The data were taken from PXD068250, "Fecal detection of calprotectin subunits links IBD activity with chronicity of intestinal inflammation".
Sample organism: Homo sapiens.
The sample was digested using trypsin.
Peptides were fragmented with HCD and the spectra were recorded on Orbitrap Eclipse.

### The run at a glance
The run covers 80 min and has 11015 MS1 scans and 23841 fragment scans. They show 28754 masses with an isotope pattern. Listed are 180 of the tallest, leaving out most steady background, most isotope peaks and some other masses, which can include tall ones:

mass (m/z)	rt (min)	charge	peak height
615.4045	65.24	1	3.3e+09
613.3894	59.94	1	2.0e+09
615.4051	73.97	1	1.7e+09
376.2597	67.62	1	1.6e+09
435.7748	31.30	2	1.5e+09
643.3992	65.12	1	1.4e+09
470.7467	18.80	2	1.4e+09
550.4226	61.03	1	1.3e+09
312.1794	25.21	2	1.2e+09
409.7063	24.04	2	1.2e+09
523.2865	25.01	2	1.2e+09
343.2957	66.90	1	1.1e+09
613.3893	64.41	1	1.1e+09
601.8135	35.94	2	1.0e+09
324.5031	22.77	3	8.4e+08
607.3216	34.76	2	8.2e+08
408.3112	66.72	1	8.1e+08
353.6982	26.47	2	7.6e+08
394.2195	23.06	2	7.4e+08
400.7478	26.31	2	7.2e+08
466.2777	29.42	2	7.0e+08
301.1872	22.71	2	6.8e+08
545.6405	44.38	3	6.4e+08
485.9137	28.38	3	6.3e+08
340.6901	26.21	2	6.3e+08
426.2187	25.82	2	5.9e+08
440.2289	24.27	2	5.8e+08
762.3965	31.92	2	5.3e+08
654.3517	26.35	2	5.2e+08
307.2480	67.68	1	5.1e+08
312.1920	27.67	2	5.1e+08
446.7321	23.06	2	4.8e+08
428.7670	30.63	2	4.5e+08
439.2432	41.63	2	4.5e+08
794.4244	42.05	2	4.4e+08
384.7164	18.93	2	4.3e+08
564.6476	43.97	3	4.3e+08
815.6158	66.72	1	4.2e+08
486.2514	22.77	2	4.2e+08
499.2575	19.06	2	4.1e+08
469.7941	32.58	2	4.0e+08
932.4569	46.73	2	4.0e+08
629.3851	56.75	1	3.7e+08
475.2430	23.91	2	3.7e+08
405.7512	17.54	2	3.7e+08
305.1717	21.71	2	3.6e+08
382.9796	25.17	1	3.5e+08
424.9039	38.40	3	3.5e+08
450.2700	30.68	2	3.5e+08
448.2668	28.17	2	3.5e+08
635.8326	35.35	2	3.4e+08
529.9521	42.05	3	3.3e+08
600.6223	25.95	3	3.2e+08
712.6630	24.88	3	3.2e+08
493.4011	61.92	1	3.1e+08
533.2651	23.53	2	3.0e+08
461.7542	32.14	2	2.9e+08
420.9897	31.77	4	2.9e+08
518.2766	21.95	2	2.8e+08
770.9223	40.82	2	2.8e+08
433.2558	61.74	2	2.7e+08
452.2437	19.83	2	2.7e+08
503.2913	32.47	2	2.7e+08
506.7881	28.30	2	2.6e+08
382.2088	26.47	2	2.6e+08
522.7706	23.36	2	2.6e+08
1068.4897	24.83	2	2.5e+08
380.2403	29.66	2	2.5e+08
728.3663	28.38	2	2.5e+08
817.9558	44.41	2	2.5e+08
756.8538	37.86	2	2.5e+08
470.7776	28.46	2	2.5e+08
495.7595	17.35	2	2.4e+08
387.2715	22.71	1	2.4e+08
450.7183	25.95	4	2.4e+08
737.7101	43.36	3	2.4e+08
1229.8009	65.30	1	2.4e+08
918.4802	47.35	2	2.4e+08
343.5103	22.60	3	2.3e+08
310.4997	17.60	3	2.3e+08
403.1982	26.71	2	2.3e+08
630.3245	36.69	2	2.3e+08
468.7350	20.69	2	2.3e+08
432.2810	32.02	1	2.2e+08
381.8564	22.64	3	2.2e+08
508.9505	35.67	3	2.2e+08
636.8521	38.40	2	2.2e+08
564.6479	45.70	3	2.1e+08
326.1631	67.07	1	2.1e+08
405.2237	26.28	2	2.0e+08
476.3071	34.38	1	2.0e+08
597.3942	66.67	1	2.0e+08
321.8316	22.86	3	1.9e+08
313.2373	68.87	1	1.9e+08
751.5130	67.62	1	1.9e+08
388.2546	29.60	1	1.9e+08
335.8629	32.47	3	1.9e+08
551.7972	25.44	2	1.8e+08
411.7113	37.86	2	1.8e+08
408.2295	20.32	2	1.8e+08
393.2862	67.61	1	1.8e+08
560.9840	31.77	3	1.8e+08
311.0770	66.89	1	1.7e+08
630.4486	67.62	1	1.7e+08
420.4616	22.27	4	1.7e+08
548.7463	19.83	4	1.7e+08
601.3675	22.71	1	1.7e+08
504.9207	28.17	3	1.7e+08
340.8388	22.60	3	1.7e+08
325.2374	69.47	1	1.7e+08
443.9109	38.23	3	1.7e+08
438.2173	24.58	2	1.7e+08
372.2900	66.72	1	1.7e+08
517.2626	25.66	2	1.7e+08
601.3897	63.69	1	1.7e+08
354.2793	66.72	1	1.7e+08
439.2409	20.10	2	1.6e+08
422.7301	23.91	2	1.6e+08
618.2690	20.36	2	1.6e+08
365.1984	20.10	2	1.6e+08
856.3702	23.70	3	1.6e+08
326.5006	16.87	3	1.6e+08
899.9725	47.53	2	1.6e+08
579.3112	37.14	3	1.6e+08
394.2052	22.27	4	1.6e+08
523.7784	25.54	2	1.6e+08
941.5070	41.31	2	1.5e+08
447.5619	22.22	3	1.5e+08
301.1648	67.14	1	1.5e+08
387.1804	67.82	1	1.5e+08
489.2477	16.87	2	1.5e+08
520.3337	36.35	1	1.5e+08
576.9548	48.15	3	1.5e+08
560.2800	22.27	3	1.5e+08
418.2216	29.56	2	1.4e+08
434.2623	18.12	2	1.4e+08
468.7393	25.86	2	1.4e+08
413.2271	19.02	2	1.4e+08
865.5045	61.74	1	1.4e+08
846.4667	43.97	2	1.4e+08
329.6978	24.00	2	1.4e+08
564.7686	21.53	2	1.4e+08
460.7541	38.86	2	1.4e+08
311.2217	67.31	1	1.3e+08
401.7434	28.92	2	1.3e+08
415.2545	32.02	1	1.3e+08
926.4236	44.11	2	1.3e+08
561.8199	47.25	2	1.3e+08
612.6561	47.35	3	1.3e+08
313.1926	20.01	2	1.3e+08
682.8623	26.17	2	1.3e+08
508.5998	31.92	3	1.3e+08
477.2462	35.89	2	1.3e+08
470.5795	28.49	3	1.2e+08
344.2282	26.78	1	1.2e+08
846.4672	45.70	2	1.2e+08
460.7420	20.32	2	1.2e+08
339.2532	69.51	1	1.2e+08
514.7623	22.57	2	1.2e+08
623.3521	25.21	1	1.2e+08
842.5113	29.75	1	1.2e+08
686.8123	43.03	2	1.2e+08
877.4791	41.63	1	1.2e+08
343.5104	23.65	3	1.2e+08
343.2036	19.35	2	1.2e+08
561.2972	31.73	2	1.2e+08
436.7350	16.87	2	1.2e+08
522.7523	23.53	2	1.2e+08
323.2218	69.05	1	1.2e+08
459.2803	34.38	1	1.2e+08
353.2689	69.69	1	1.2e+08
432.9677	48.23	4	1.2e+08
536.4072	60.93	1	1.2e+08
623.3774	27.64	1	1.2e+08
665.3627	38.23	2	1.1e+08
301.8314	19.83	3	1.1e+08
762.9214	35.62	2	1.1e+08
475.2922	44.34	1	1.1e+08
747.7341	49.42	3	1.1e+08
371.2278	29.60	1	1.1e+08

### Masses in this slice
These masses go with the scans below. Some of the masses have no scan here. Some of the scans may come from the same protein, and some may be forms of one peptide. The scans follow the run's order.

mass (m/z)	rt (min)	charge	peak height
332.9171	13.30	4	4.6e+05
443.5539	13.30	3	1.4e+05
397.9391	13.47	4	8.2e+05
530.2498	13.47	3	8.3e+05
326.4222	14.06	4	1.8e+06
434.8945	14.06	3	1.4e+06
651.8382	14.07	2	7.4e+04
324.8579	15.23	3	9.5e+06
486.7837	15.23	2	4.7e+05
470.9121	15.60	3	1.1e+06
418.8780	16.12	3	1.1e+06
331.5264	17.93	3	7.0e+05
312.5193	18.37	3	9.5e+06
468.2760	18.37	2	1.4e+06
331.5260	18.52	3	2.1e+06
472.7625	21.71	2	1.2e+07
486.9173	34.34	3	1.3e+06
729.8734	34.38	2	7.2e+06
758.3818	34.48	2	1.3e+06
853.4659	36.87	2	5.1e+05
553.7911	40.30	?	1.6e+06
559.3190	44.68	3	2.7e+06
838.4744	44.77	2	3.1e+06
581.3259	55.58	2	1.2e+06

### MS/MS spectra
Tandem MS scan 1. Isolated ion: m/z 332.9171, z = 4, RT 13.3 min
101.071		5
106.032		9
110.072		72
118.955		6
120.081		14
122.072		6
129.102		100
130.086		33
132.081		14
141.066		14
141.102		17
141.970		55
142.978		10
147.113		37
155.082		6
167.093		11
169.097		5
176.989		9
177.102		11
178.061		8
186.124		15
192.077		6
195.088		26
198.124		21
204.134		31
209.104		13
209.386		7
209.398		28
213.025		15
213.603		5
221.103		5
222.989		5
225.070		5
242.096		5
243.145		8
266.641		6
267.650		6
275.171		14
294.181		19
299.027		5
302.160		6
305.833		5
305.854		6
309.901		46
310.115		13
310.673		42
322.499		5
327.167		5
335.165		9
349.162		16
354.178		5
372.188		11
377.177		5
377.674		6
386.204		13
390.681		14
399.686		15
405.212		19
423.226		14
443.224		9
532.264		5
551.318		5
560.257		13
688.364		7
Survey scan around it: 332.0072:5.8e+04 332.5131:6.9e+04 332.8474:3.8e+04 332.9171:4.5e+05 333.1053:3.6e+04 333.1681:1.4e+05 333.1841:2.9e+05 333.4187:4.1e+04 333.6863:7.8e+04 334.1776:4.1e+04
Ion assignments: y(1)-H2O at 129.102; imm H at 110.072; y(1) at 147.113; y(1)-NH3 at 130.086; y(2) at 204.134; b(2) at 195.088; b(6)^2+ at 349.162; y(2)-H2O at 186.124; b(7)^2+ at 399.686; b(7)-H2O^2+ at 390.681; y(3) at 275.171; y(4)-NH3 at 386.204; b(3) at 310.115; b(5) at 560.257; a(2) at 167.093; y(5)-NH3 at 443.224; a(5) at 532.264; imm Q at 101.071
Matches: {"GHDIHHTAGQAGK": 0.99}

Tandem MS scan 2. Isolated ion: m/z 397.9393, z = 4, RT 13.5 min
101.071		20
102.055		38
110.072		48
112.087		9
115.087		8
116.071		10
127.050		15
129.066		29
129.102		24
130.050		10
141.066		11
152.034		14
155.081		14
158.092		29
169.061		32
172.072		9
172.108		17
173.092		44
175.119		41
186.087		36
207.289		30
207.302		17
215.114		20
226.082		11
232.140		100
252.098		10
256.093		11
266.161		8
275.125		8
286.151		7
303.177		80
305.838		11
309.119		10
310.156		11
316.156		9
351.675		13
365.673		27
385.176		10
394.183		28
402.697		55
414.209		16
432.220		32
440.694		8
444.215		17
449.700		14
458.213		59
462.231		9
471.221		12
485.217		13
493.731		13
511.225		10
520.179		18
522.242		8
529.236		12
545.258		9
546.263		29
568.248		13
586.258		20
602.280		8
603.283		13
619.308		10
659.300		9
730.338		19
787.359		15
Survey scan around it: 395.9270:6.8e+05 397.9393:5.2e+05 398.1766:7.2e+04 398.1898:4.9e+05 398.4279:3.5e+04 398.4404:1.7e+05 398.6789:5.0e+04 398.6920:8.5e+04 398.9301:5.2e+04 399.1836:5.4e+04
Ion assignments: y(2) at 232.140; y(3) at 303.177; b(10)^2+ at 458.213; imm H at 110.072; y(1) at 175.119; imm E at 102.055; b(2) at 186.087; b(2)-NH3 at 169.061; y(4) at 432.220; internal GA at 129.066; y(5) at 546.263; a(2) at 158.092; b(9)^2+ at 394.183; b(8)^2+ at 365.673; y(6)-NH3 at 586.258; a(3) at 215.114; imm Q at 101.071; b(8) at 730.338; y(4)-H2O at 414.209; b(9) at 787.359; b(10)-NH3^2+ at 449.700; b(11)-NH3^2+ at 485.217; y(6) at 603.283; b(11)^2+ at 493.731; y(5)-NH3 at 529.236; b(3)-NH3 at 226.082; b(9)-H2O^2+ at 385.176; imm R-NH3 at 112.087; b(7) at 659.300; internal GN at 172.072; b(12)^2+ at 522.242; internal HH at 275.125; y(3)-NH3 at 286.151
Matches: {"GQGAHHAAGQAGNEAGR": 0.99}

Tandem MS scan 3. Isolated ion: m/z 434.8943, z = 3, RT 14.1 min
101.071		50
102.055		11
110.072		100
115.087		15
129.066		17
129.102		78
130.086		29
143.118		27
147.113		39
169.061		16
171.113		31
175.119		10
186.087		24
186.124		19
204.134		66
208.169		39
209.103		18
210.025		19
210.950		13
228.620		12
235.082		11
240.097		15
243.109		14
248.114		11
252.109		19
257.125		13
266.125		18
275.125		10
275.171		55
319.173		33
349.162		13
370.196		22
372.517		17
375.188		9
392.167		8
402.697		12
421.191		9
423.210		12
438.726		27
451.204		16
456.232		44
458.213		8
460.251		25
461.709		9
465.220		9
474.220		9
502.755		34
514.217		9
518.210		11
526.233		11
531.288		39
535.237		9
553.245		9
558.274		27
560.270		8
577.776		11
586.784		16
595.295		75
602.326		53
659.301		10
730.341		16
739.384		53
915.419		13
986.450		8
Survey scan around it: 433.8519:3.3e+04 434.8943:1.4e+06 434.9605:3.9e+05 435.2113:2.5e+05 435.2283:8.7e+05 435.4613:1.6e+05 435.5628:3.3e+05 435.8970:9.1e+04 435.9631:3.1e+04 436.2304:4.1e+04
Ion assignments: imm H at 110.072; y(1)-H2O at 129.102; y(13)^2+ at 595.295; y(2) at 204.134; y(3) at 275.171; y(7) at 602.326; y(8) at 739.384; imm Q at 101.071; y(1) at 147.113; y(6) at 531.288; y(11)^2+ at 502.755; b(2) at 171.113; y(1)-NH3 at 130.086; y(9)^2+ at 438.726; y(12)-NH3^2+ at 558.274; a(2) at 143.118; y(5) at 460.251; internal GQ at 186.087; y(8)^2+ at 370.196; y(2)-H2O at 186.124; internal GAH at 266.125; internal AH at 209.103; internal GA at 129.066; y(13)-NH3^2+ at 586.784; internal GQG at 243.109; internal QGA at 257.125; internal HH at 275.125
Matches: {"LGQGAHHAAGQAGK": 0.99}

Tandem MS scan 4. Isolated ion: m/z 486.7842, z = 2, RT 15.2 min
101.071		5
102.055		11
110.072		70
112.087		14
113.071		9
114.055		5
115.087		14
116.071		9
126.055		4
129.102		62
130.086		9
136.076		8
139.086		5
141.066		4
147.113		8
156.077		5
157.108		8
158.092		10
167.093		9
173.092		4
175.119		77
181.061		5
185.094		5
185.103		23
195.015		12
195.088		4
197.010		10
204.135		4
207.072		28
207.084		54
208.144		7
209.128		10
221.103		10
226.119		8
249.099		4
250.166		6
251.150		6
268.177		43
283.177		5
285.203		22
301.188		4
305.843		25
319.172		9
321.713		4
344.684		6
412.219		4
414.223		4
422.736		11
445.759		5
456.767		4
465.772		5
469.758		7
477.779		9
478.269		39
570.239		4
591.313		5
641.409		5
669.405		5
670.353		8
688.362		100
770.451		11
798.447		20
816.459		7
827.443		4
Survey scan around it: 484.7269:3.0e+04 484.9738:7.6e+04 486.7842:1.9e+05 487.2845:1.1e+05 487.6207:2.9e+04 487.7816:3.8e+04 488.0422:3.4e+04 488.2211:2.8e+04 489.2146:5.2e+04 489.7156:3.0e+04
Ion assignments: y(6) at 688.362; y(1) at 175.119; b(2)-NH3 at 268.177; p-NH3^2+ at 478.269; b(2) at 285.203; b(7) at 798.447; imm R-NH3 at 112.087; a(7) at 770.451; y(7)^2+ at 422.736; imm E at 102.055; y(1)-NH3 at 158.092; p-H2O^2+ at 477.779; y(6)-H2O at 670.353; y(1)-H2O at 157.108; y(6)^2+ at 344.684; y(5) at 591.313; a(6) at 641.409; b(6) at 669.405; y(7)-NH3 at 827.443; y(7)-NH3^2+ at 414.223
Matches: {"KRPSSLER": 0.85}

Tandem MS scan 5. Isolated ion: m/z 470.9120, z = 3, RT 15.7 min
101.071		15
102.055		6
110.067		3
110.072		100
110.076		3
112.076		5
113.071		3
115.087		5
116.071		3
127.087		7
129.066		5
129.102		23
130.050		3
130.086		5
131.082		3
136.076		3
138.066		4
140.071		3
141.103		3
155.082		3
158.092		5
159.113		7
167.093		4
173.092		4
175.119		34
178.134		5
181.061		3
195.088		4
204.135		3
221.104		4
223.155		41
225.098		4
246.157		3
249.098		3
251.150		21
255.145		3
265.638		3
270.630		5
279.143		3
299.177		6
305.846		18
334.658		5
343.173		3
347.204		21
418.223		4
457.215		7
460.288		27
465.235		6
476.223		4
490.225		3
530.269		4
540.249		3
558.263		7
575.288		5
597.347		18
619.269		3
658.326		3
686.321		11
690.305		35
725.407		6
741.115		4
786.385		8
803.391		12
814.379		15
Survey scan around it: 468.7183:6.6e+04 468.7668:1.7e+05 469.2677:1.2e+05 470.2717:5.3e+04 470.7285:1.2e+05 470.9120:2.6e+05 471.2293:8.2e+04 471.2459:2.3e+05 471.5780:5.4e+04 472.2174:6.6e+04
Ion assignments: imm H at 110.072; internal HI-CO at 223.155; y(1) at 175.119; y(4) at 460.288; internal HI at 251.150; y(3) at 347.204; y(5) at 597.347; b(6) at 814.379; imm Q at 101.071; b(5) at 686.321; a(6) at 786.385; b(4) at 558.263; b(3) at 457.215; p-NH3^3+ at 465.235; imm E at 102.055; y(5)^2+ at 299.177; y(6) at 725.407; y(1)-NH3 at 158.092; b(4)-H2O^2+ at 270.630; b(5)-H2O^2+ at 334.658; b(7)^2+ at 476.223; internal TA at 173.092; a(4) at 530.269; b(4)-H2O at 540.249; b(2) at 343.173; internal TA-H2O at 155.082; a(5) at 658.326; y(2) at 246.157
Matches: {"[+57.0215]-RENTQQHITAR": 0.50, "RE[+57.0215]NTQQHITAR": 0.20}

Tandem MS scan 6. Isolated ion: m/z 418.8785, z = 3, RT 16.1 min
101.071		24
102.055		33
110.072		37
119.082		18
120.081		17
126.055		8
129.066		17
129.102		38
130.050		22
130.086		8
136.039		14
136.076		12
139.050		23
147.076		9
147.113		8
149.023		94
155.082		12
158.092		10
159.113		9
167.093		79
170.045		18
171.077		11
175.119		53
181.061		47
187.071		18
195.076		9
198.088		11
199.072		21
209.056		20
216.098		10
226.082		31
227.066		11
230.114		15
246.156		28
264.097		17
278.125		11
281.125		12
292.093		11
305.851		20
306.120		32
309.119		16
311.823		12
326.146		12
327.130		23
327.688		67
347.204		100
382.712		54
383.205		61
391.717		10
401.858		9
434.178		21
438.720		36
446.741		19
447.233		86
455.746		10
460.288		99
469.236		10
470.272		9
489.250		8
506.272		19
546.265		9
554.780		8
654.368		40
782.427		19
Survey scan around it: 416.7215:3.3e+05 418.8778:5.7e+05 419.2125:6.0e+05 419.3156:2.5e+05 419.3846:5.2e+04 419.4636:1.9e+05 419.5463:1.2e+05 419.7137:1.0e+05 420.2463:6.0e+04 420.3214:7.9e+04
Ion assignments: y(3) at 347.204; y(4) at 460.288; y(7)-NH3^2+ at 447.233; y(5)^2+ at 327.688; y(6)-NH3^2+ at 383.205; y(6)-H2O^2+ at 382.712; y(1) at 175.119; y(5) at 654.368; imm H at 110.072; a(1) at 102.055; b(2)-H2O at 226.082; y(2) at 246.156; imm Q at 101.071; b(3)-H2O at 327.130; y(8)^2+ at 506.272; y(7)-H2O^2+ at 446.741; y(6) at 782.427; internal TQ at 230.114; b(2)-NH3 at 227.066; a(2) at 216.098; y(6)^2+ at 391.717; y(1)-NH3 at 158.092; y(7)^2+ at 455.746; y(9)-NH3^2+ at 554.780
Matches: {"ENTQQH[+57.0215]ITAR": 0.90}

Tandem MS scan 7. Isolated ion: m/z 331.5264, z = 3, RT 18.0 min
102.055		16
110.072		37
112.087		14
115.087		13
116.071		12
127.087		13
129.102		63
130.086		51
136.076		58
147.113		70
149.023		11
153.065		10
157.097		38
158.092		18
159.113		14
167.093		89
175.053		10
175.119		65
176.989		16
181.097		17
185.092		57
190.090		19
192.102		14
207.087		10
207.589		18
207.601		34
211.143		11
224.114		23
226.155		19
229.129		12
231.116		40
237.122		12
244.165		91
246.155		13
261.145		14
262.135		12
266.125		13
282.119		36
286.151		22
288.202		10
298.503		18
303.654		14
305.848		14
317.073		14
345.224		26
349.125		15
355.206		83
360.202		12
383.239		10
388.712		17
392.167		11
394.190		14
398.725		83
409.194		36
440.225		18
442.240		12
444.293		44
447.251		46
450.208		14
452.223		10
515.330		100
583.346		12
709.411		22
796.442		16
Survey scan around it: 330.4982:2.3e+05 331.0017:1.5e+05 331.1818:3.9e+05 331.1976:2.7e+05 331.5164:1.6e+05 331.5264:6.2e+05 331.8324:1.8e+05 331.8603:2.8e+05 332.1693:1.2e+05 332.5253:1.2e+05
Ion assignments: y(5) at 515.330; y(6)^2+ at 355.206; y(7)^2+ at 398.725; y(1) at 175.119; y(8)^2+ at 447.251; y(4) at 444.293; imm H at 110.072; y(3) at 345.224; y(6) at 709.411; y(8)^3+ at 298.503; y(1)-NH3 at 158.092; y(7) at 796.442; internal PSH[+57.0215]A at 450.208; imm R-NH3 at 112.087; y(2) at 246.155; y(2)-NH3 at 229.129; internal SH[+57.0215]AV at 452.223
Matches: {"VPSH[+57.0215]AVVAR": 0.90}

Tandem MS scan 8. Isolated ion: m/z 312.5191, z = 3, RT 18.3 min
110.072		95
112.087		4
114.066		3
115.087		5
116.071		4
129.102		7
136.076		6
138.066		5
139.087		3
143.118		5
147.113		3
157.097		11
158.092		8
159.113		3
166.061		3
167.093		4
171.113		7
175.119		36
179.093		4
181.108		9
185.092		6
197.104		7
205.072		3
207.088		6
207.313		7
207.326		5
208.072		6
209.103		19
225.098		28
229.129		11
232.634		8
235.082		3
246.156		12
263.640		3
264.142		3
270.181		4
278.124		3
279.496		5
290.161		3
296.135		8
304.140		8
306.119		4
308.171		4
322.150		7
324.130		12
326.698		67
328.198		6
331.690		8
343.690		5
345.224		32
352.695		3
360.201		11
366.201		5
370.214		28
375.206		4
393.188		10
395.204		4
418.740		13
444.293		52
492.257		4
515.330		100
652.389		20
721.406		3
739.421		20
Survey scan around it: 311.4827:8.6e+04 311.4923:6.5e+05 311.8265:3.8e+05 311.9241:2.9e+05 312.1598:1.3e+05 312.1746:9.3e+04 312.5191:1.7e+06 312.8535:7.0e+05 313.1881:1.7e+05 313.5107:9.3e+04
Compared with scan 7, the neutral mass is about 57.02 Da lighter. Shared peaks include that scan's y(1), y(2), y(3), y(4) and y(5). Shifted by that mass, divided by the ion's charge: scan 7's y(6) to 652.389, y(6)^2+ to 326.698, y(7) to 739.421, y(7)^2+ to 370.214, y(8)^2+ to 418.740.
Ion assignments: y(5) at 515.330; imm H at 110.072; y(6)^2+ at 326.698; y(4) at 444.293; y(1) at 175.119; y(3) at 345.224; internal SH at 225.098; y(7)^2+ at 370.214; y(7) at 739.421; y(6) at 652.389; internal HA at 209.103; y(8)^2+ at 418.740; y(2) at 246.156; internal PS-CO at 157.097; y(2)-NH3 at 229.129; internal PSHA at 393.188; internal HA-CO at 181.108; internal SHA at 296.135; internal PSH-H2O at 304.140; y(1)-NH3 at 158.092; internal AV at 171.113; internal SH-CO at 197.104; internal PSH at 322.150; y(3)-NH3 at 328.198; internal SH-H2O at 207.088; internal PS at 185.092; internal AV-CO at 143.118; y(8)^3+ at 279.496; b(5) at 492.257; imm R-NH3 at 112.087; internal AVV at 270.181; internal SHAV at 395.204; internal HAV at 308.171; y(7)-H2O at 721.406; internal SHA-H2O at 278.124
Matches: {"VPSHAVVAR": 0.99}

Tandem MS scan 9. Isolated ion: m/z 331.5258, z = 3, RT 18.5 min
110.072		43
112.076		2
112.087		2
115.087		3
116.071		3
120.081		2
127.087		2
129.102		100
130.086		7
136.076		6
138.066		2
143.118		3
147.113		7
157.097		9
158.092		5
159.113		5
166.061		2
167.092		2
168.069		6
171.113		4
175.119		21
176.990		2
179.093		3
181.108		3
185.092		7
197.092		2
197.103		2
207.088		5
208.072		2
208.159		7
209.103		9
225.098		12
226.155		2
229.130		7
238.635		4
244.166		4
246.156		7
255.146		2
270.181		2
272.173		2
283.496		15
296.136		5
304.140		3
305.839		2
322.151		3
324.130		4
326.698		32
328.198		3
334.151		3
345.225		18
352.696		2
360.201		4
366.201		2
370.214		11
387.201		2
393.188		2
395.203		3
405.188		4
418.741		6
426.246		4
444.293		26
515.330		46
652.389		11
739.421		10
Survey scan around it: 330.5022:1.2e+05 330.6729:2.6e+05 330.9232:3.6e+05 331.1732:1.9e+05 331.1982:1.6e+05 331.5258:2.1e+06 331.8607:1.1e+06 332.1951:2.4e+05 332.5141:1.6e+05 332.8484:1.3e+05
The same precursor as scan 7. A modification may sit on another residue here, which would move the fragments between the two sites. Recurring here: scan 7's y(1), y(2), y(3), y(4) and y(5).
Ion assignments: a(1) at 129.102; y(5) at 515.330; imm H at 110.072; y(6)^2+ at 326.698; y(4) at 444.293; y(1) at 175.119; y(3) at 345.225; internal SH at 225.098; y(7)^2+ at 370.214; y(6) at 652.389; y(7) at 739.421; internal HA at 209.103; b(1) at 157.097; internal PS at 185.092; y(2)-NH3 at 229.130; y(2) at 246.156; y(8)^2+ at 418.741; internal SH-H2O at 207.088; y(1)-NH3 at 158.092; internal SHA at 296.136; internal AV at 171.113; internal PSH-H2O at 304.140; internal HA-CO at 181.108; internal AV-CO at 143.118; internal PSH at 322.151; y(3)-NH3 at 328.198; internal SHAV at 395.203; internal SH-CO at 197.103; internal AVV at 270.181; internal PSHA at 393.188; imm R-NH3 at 112.087; a(2) at 226.155
Matches: {"[+57.0215]-VPSHAVVAR": 0.90}

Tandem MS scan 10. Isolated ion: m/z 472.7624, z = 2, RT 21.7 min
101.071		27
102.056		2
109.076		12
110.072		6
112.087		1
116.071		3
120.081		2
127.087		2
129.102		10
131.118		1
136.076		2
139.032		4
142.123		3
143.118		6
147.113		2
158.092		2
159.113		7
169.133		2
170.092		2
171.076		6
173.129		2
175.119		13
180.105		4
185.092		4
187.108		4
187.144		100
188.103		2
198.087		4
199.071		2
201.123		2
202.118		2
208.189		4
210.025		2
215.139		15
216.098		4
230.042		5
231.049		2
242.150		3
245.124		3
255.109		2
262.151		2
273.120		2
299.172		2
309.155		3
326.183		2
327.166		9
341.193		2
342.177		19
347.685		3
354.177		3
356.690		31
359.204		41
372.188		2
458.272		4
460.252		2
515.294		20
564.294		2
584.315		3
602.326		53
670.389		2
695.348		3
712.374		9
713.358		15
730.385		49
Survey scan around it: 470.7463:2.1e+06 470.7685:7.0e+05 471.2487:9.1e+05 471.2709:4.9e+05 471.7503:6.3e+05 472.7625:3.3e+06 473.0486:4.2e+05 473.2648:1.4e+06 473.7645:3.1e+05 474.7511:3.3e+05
Ion assignments: a(2) at 187.144; y(6) at 602.326; y(7) at 730.385; y(3) at 359.204; y(7)-H2O^2+ at 356.690; imm Q at 101.071; y(5) at 515.294; y(3)-NH3 at 342.177; b(2) at 215.139; y(7)-NH3 at 713.358; y(1) at 175.119; y(7)-H2O at 712.374; y(4) at 458.272; internal QS-H2O at 198.087; internal PS at 185.092; internal QS at 216.098; internal LQ at 242.150; y(6)-H2O at 584.315; y(2)-NH3 at 245.124; y(2) at 262.151; y(1)-NH3 at 158.092; internal QSGV at 372.188; internal QSG at 273.120; y(3)-H2O at 341.193; internal QS-CO at 188.103; internal QSG-H2O at 255.109; imm R-NH3 at 112.087
Matches: {"TLQSGVPSR": 0.99}

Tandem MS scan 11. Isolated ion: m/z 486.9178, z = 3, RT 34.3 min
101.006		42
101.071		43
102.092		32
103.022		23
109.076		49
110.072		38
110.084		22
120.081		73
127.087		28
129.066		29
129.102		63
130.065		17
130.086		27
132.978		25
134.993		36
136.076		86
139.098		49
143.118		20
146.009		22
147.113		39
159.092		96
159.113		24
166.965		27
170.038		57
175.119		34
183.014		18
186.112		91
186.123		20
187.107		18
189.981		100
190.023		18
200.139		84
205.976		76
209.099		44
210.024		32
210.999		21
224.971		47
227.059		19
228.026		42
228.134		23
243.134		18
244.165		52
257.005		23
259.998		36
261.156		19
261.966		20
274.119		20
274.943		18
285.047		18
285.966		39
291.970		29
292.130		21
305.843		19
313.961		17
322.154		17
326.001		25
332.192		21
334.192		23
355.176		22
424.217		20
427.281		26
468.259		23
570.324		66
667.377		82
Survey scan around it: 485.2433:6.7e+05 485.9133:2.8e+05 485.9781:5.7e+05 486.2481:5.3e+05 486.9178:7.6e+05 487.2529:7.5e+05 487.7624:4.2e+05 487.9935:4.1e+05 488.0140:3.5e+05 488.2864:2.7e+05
Ion assignments: imm W at 159.092; imm Y at 136.076; y(7) at 667.377; y(6) at 570.324; y(1)-H2O at 129.102; y(2) at 244.165; imm Q at 101.071; y(1) at 147.113; y(1)-NH3 at 130.086; a(2) at 159.113; y(7)^2+ at 334.192; y(5)-H2O^2+ at 228.134; b(3)-H2O at 355.176; internal PPGTA at 424.217; b(2) at 187.107
Matches: {"VSWYQQPPGTAPK": 0.90}

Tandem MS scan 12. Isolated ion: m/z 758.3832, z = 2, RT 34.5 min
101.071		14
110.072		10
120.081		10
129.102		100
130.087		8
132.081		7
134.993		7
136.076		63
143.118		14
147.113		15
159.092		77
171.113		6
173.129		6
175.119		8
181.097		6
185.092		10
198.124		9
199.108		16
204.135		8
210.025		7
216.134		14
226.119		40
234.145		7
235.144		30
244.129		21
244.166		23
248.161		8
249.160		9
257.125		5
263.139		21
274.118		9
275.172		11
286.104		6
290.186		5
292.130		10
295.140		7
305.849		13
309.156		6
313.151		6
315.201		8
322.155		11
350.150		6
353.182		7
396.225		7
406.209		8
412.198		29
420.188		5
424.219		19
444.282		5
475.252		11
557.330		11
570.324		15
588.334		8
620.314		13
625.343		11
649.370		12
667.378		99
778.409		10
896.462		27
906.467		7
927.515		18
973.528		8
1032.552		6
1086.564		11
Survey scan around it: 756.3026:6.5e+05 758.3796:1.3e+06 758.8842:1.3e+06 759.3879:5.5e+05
Compared with scan 11, the neutral mass is about 57.02 Da heavier. The peaks in common include that scan's y(1), y(2), y(6) and y(7). Shifted by that mass: scan 11's b(2) to 244.129.
Ion assignments: a(1) at 129.102; y(7) at 667.378; imm W at 159.092; imm Y at 136.076; b(2)-H2O at 226.119; b(3)-H2O at 412.198; y(2) at 244.166; b(2) at 244.129; internal PPGTA at 424.219; y(1) at 147.113; y(6) at 570.324; a(2) at 216.134; imm Q at 101.071; y(7)-H2O at 649.370; internal WY-CO at 322.155; y(10) at 1086.564; internal YQ at 292.130; y(8)-NH3 at 778.409; internal SW at 274.118; y(3) at 315.201; y(1)-NH3 at 130.087; y(9)-NH3 at 906.467; internal PPGT at 353.182; internal WY at 350.150; internal YQQ at 420.188; internal QQ at 257.125
Matches: {"[+57.0215]-VSWYQQPPGTAPK": 0.70}

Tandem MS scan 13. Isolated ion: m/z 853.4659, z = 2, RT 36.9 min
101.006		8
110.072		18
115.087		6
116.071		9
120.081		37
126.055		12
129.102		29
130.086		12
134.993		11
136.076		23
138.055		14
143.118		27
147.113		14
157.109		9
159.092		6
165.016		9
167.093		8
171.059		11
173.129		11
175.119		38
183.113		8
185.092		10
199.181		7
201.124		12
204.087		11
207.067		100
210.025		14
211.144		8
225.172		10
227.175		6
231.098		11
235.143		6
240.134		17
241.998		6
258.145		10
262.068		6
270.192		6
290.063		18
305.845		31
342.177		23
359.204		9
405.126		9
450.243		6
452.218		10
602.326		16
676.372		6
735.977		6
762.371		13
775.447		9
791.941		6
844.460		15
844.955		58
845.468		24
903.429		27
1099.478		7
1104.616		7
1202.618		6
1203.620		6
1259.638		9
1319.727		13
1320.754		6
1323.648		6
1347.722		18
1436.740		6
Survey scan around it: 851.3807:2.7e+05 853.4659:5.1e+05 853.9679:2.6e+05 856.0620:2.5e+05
Ion assignments: p-NH3^2+ at 844.955; y(1) at 175.119; y(3)-NH3 at 342.177; imm Y at 136.076; b(13) at 1347.722; y(6) at 602.326; y(8) at 844.460; a(13) at 1319.727; y(3) at 359.204; b(7) at 775.447; y(1)-H2O at 157.109; b(10) at 1104.616; y(13) at 1323.648; b(2) at 270.192; y(14) at 1436.740
Matches: {"RLIYAASSLQ[+0.9840]SGVPSR": 0.85}

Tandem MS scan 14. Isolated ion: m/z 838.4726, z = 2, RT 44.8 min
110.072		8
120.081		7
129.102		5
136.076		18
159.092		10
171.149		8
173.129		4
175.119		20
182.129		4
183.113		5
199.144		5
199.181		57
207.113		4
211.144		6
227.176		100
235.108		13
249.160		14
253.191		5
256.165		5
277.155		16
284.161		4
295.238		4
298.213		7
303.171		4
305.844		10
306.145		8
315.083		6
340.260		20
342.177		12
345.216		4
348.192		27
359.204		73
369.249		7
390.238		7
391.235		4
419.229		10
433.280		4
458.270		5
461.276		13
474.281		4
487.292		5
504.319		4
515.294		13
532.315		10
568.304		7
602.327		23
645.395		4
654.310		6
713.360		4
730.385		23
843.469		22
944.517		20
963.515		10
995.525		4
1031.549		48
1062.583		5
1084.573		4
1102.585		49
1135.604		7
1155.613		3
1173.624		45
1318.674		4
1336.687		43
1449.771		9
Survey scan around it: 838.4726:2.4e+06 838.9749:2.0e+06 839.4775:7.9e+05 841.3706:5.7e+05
Compared with scan 10, the neutral mass is about 731.42 Da heavier. Recurring here: that scan's y(1), y(3), y(4), y(5), y(6) and y(7).
Ion assignments: b(2) at 227.176; y(3) at 359.204; a(2) at 199.181; y(11) at 1102.585; y(10) at 1031.549; y(12) at 1173.624; y(13) at 1336.687; internal IYA at 348.192; y(7) at 730.385; y(6) at 602.327; y(8) at 843.469; y(9) at 944.517; y(1) at 175.119; b(3) at 340.260; imm Y at 136.076; internal IY at 277.155; internal IY-CO at 249.160; internal YA at 235.108; y(5) at 515.294; internal LIYA at 461.276; y(3)-NH3 at 342.177; internal IYAA at 419.229; y(14) at 1449.771; internal YAA at 306.145; internal LIY at 390.238; y(4) at 458.270; y(7)-NH3 at 713.360; internal VPS at 284.161; y(13)-H2O at 1318.674; y(11)-H2O at 1084.573; b(6) at 645.395; internal YA-CO at 207.113; y(12)-H2O at 1155.613
Matches: {"LLIYAASTLQSGVPSR": 0.99}

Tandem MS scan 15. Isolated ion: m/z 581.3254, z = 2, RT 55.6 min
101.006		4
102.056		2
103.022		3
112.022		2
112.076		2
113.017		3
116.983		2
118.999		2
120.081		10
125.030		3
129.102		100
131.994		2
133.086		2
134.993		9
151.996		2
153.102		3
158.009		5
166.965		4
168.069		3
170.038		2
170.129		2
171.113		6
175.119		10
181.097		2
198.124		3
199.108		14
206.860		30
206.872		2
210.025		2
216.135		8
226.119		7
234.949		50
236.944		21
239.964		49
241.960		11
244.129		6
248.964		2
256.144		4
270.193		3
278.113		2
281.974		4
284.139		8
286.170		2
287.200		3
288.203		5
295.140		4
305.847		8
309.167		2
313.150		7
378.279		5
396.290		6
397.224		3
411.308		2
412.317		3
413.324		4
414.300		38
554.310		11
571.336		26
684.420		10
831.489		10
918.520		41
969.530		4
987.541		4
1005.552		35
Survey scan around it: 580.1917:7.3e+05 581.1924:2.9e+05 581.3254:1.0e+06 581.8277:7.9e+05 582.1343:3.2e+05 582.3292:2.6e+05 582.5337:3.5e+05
Ion assignments: a(1) at 129.102; y(7) at 918.520; y(8) at 1005.552; y(4) at 571.336; y(4)-NH3 at 554.310; y(6) at 831.489; y(1) at 175.119; y(5) at 684.420; imm F at 120.081; a(2) at 216.135; internal PW at 284.139; b(3)-H2O at 313.150; b(2)-H2O at 226.119; b(2) at 244.129; y(2) at 288.203; internal PW-CO at 256.144; internal LPW at 397.224; y(2)-H2O at 270.193; y(4)^2+ at 286.170
Matches: {"[+57.0215]-VSSFLPWIR": 0.90}

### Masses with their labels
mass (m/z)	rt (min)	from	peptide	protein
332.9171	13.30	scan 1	GHDIHHTAGQAGK	SBSN
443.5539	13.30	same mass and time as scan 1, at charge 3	GHDIHHTAGQAGK	SBSN
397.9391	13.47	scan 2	GQGAHHAAGQAGNEAGR	SBSN
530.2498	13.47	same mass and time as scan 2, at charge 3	GQGAHHAAGQAGNEAGR	SBSN
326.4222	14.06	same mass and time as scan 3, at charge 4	LGQGAHHAAGQAGK	SBSN
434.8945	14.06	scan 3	LGQGAHHAAGQAGK	SBSN
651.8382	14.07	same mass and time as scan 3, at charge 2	LGQGAHHAAGQAGK	SBSN
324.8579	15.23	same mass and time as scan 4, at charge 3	KRPSSLER	FLG, a contaminant
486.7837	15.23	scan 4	KRPSSLER	FLG, a contaminant
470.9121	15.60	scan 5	[+57.0215]-RENTQQHITAR (uncertain)	CTSG, if the peptide is right
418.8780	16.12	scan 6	ENTQQH[+57.0215]ITAR	CTSG
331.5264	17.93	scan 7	VPSH[+57.0215]AVVAR	LTF
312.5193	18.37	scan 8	VPSHAVVAR	LTF
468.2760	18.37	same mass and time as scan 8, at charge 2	VPSHAVVAR	LTF
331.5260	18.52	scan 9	[+57.0215]-VPSHAVVAR	LTF
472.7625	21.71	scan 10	TLQSGVPSR	IGKV1-27 (or a close relative)
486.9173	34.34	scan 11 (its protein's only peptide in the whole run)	VSWYQQPPGTAPK	IGLV2-18 (rests on one peptide)
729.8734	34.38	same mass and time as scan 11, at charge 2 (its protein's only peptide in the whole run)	VSWYQQPPGTAPK	IGLV2-18 (rests on one peptide)
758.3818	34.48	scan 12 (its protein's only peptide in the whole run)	[+57.0215]-VSWYQQPPGTAPK (uncertain)	IGLV2-18, if the peptide is right (rests on one peptide)
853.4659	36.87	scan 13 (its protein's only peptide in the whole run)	RLIYAASSLQ[+0.9840]SGVPSR	IGKV1-17 (rests on one peptide)
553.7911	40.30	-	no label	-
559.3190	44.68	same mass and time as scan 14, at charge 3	LLIYAASTLQSGVPSR	IGKV1-27 (or a close relative)
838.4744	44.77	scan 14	LLIYAASTLQSGVPSR	IGKV1-27 (or a close relative)
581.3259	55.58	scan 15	[+57.0215]-VSSFLPWIR	CTSG

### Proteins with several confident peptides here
- Scans 1, 2 and 3: 3 peptides of Suprabasin (SBSN, Q6UWP8). These scans cover residues 243-259, 423-435 and 512-525 of its 590 residues.
- Scans 6 and 15: 2 peptides of Cathepsin G (CTSG, P08311). These scans cover residues 83-92 and 231-239 of its 255 residues. Scan 5 may belong here too.
- Scans 10 and 14: 2 peptides of Immunoglobulin kappa variable 1-27 (IGKV1-27, A0A075B6S5). These scans cover residues 68-83 of its 117 residues. Each could also come from a close relative.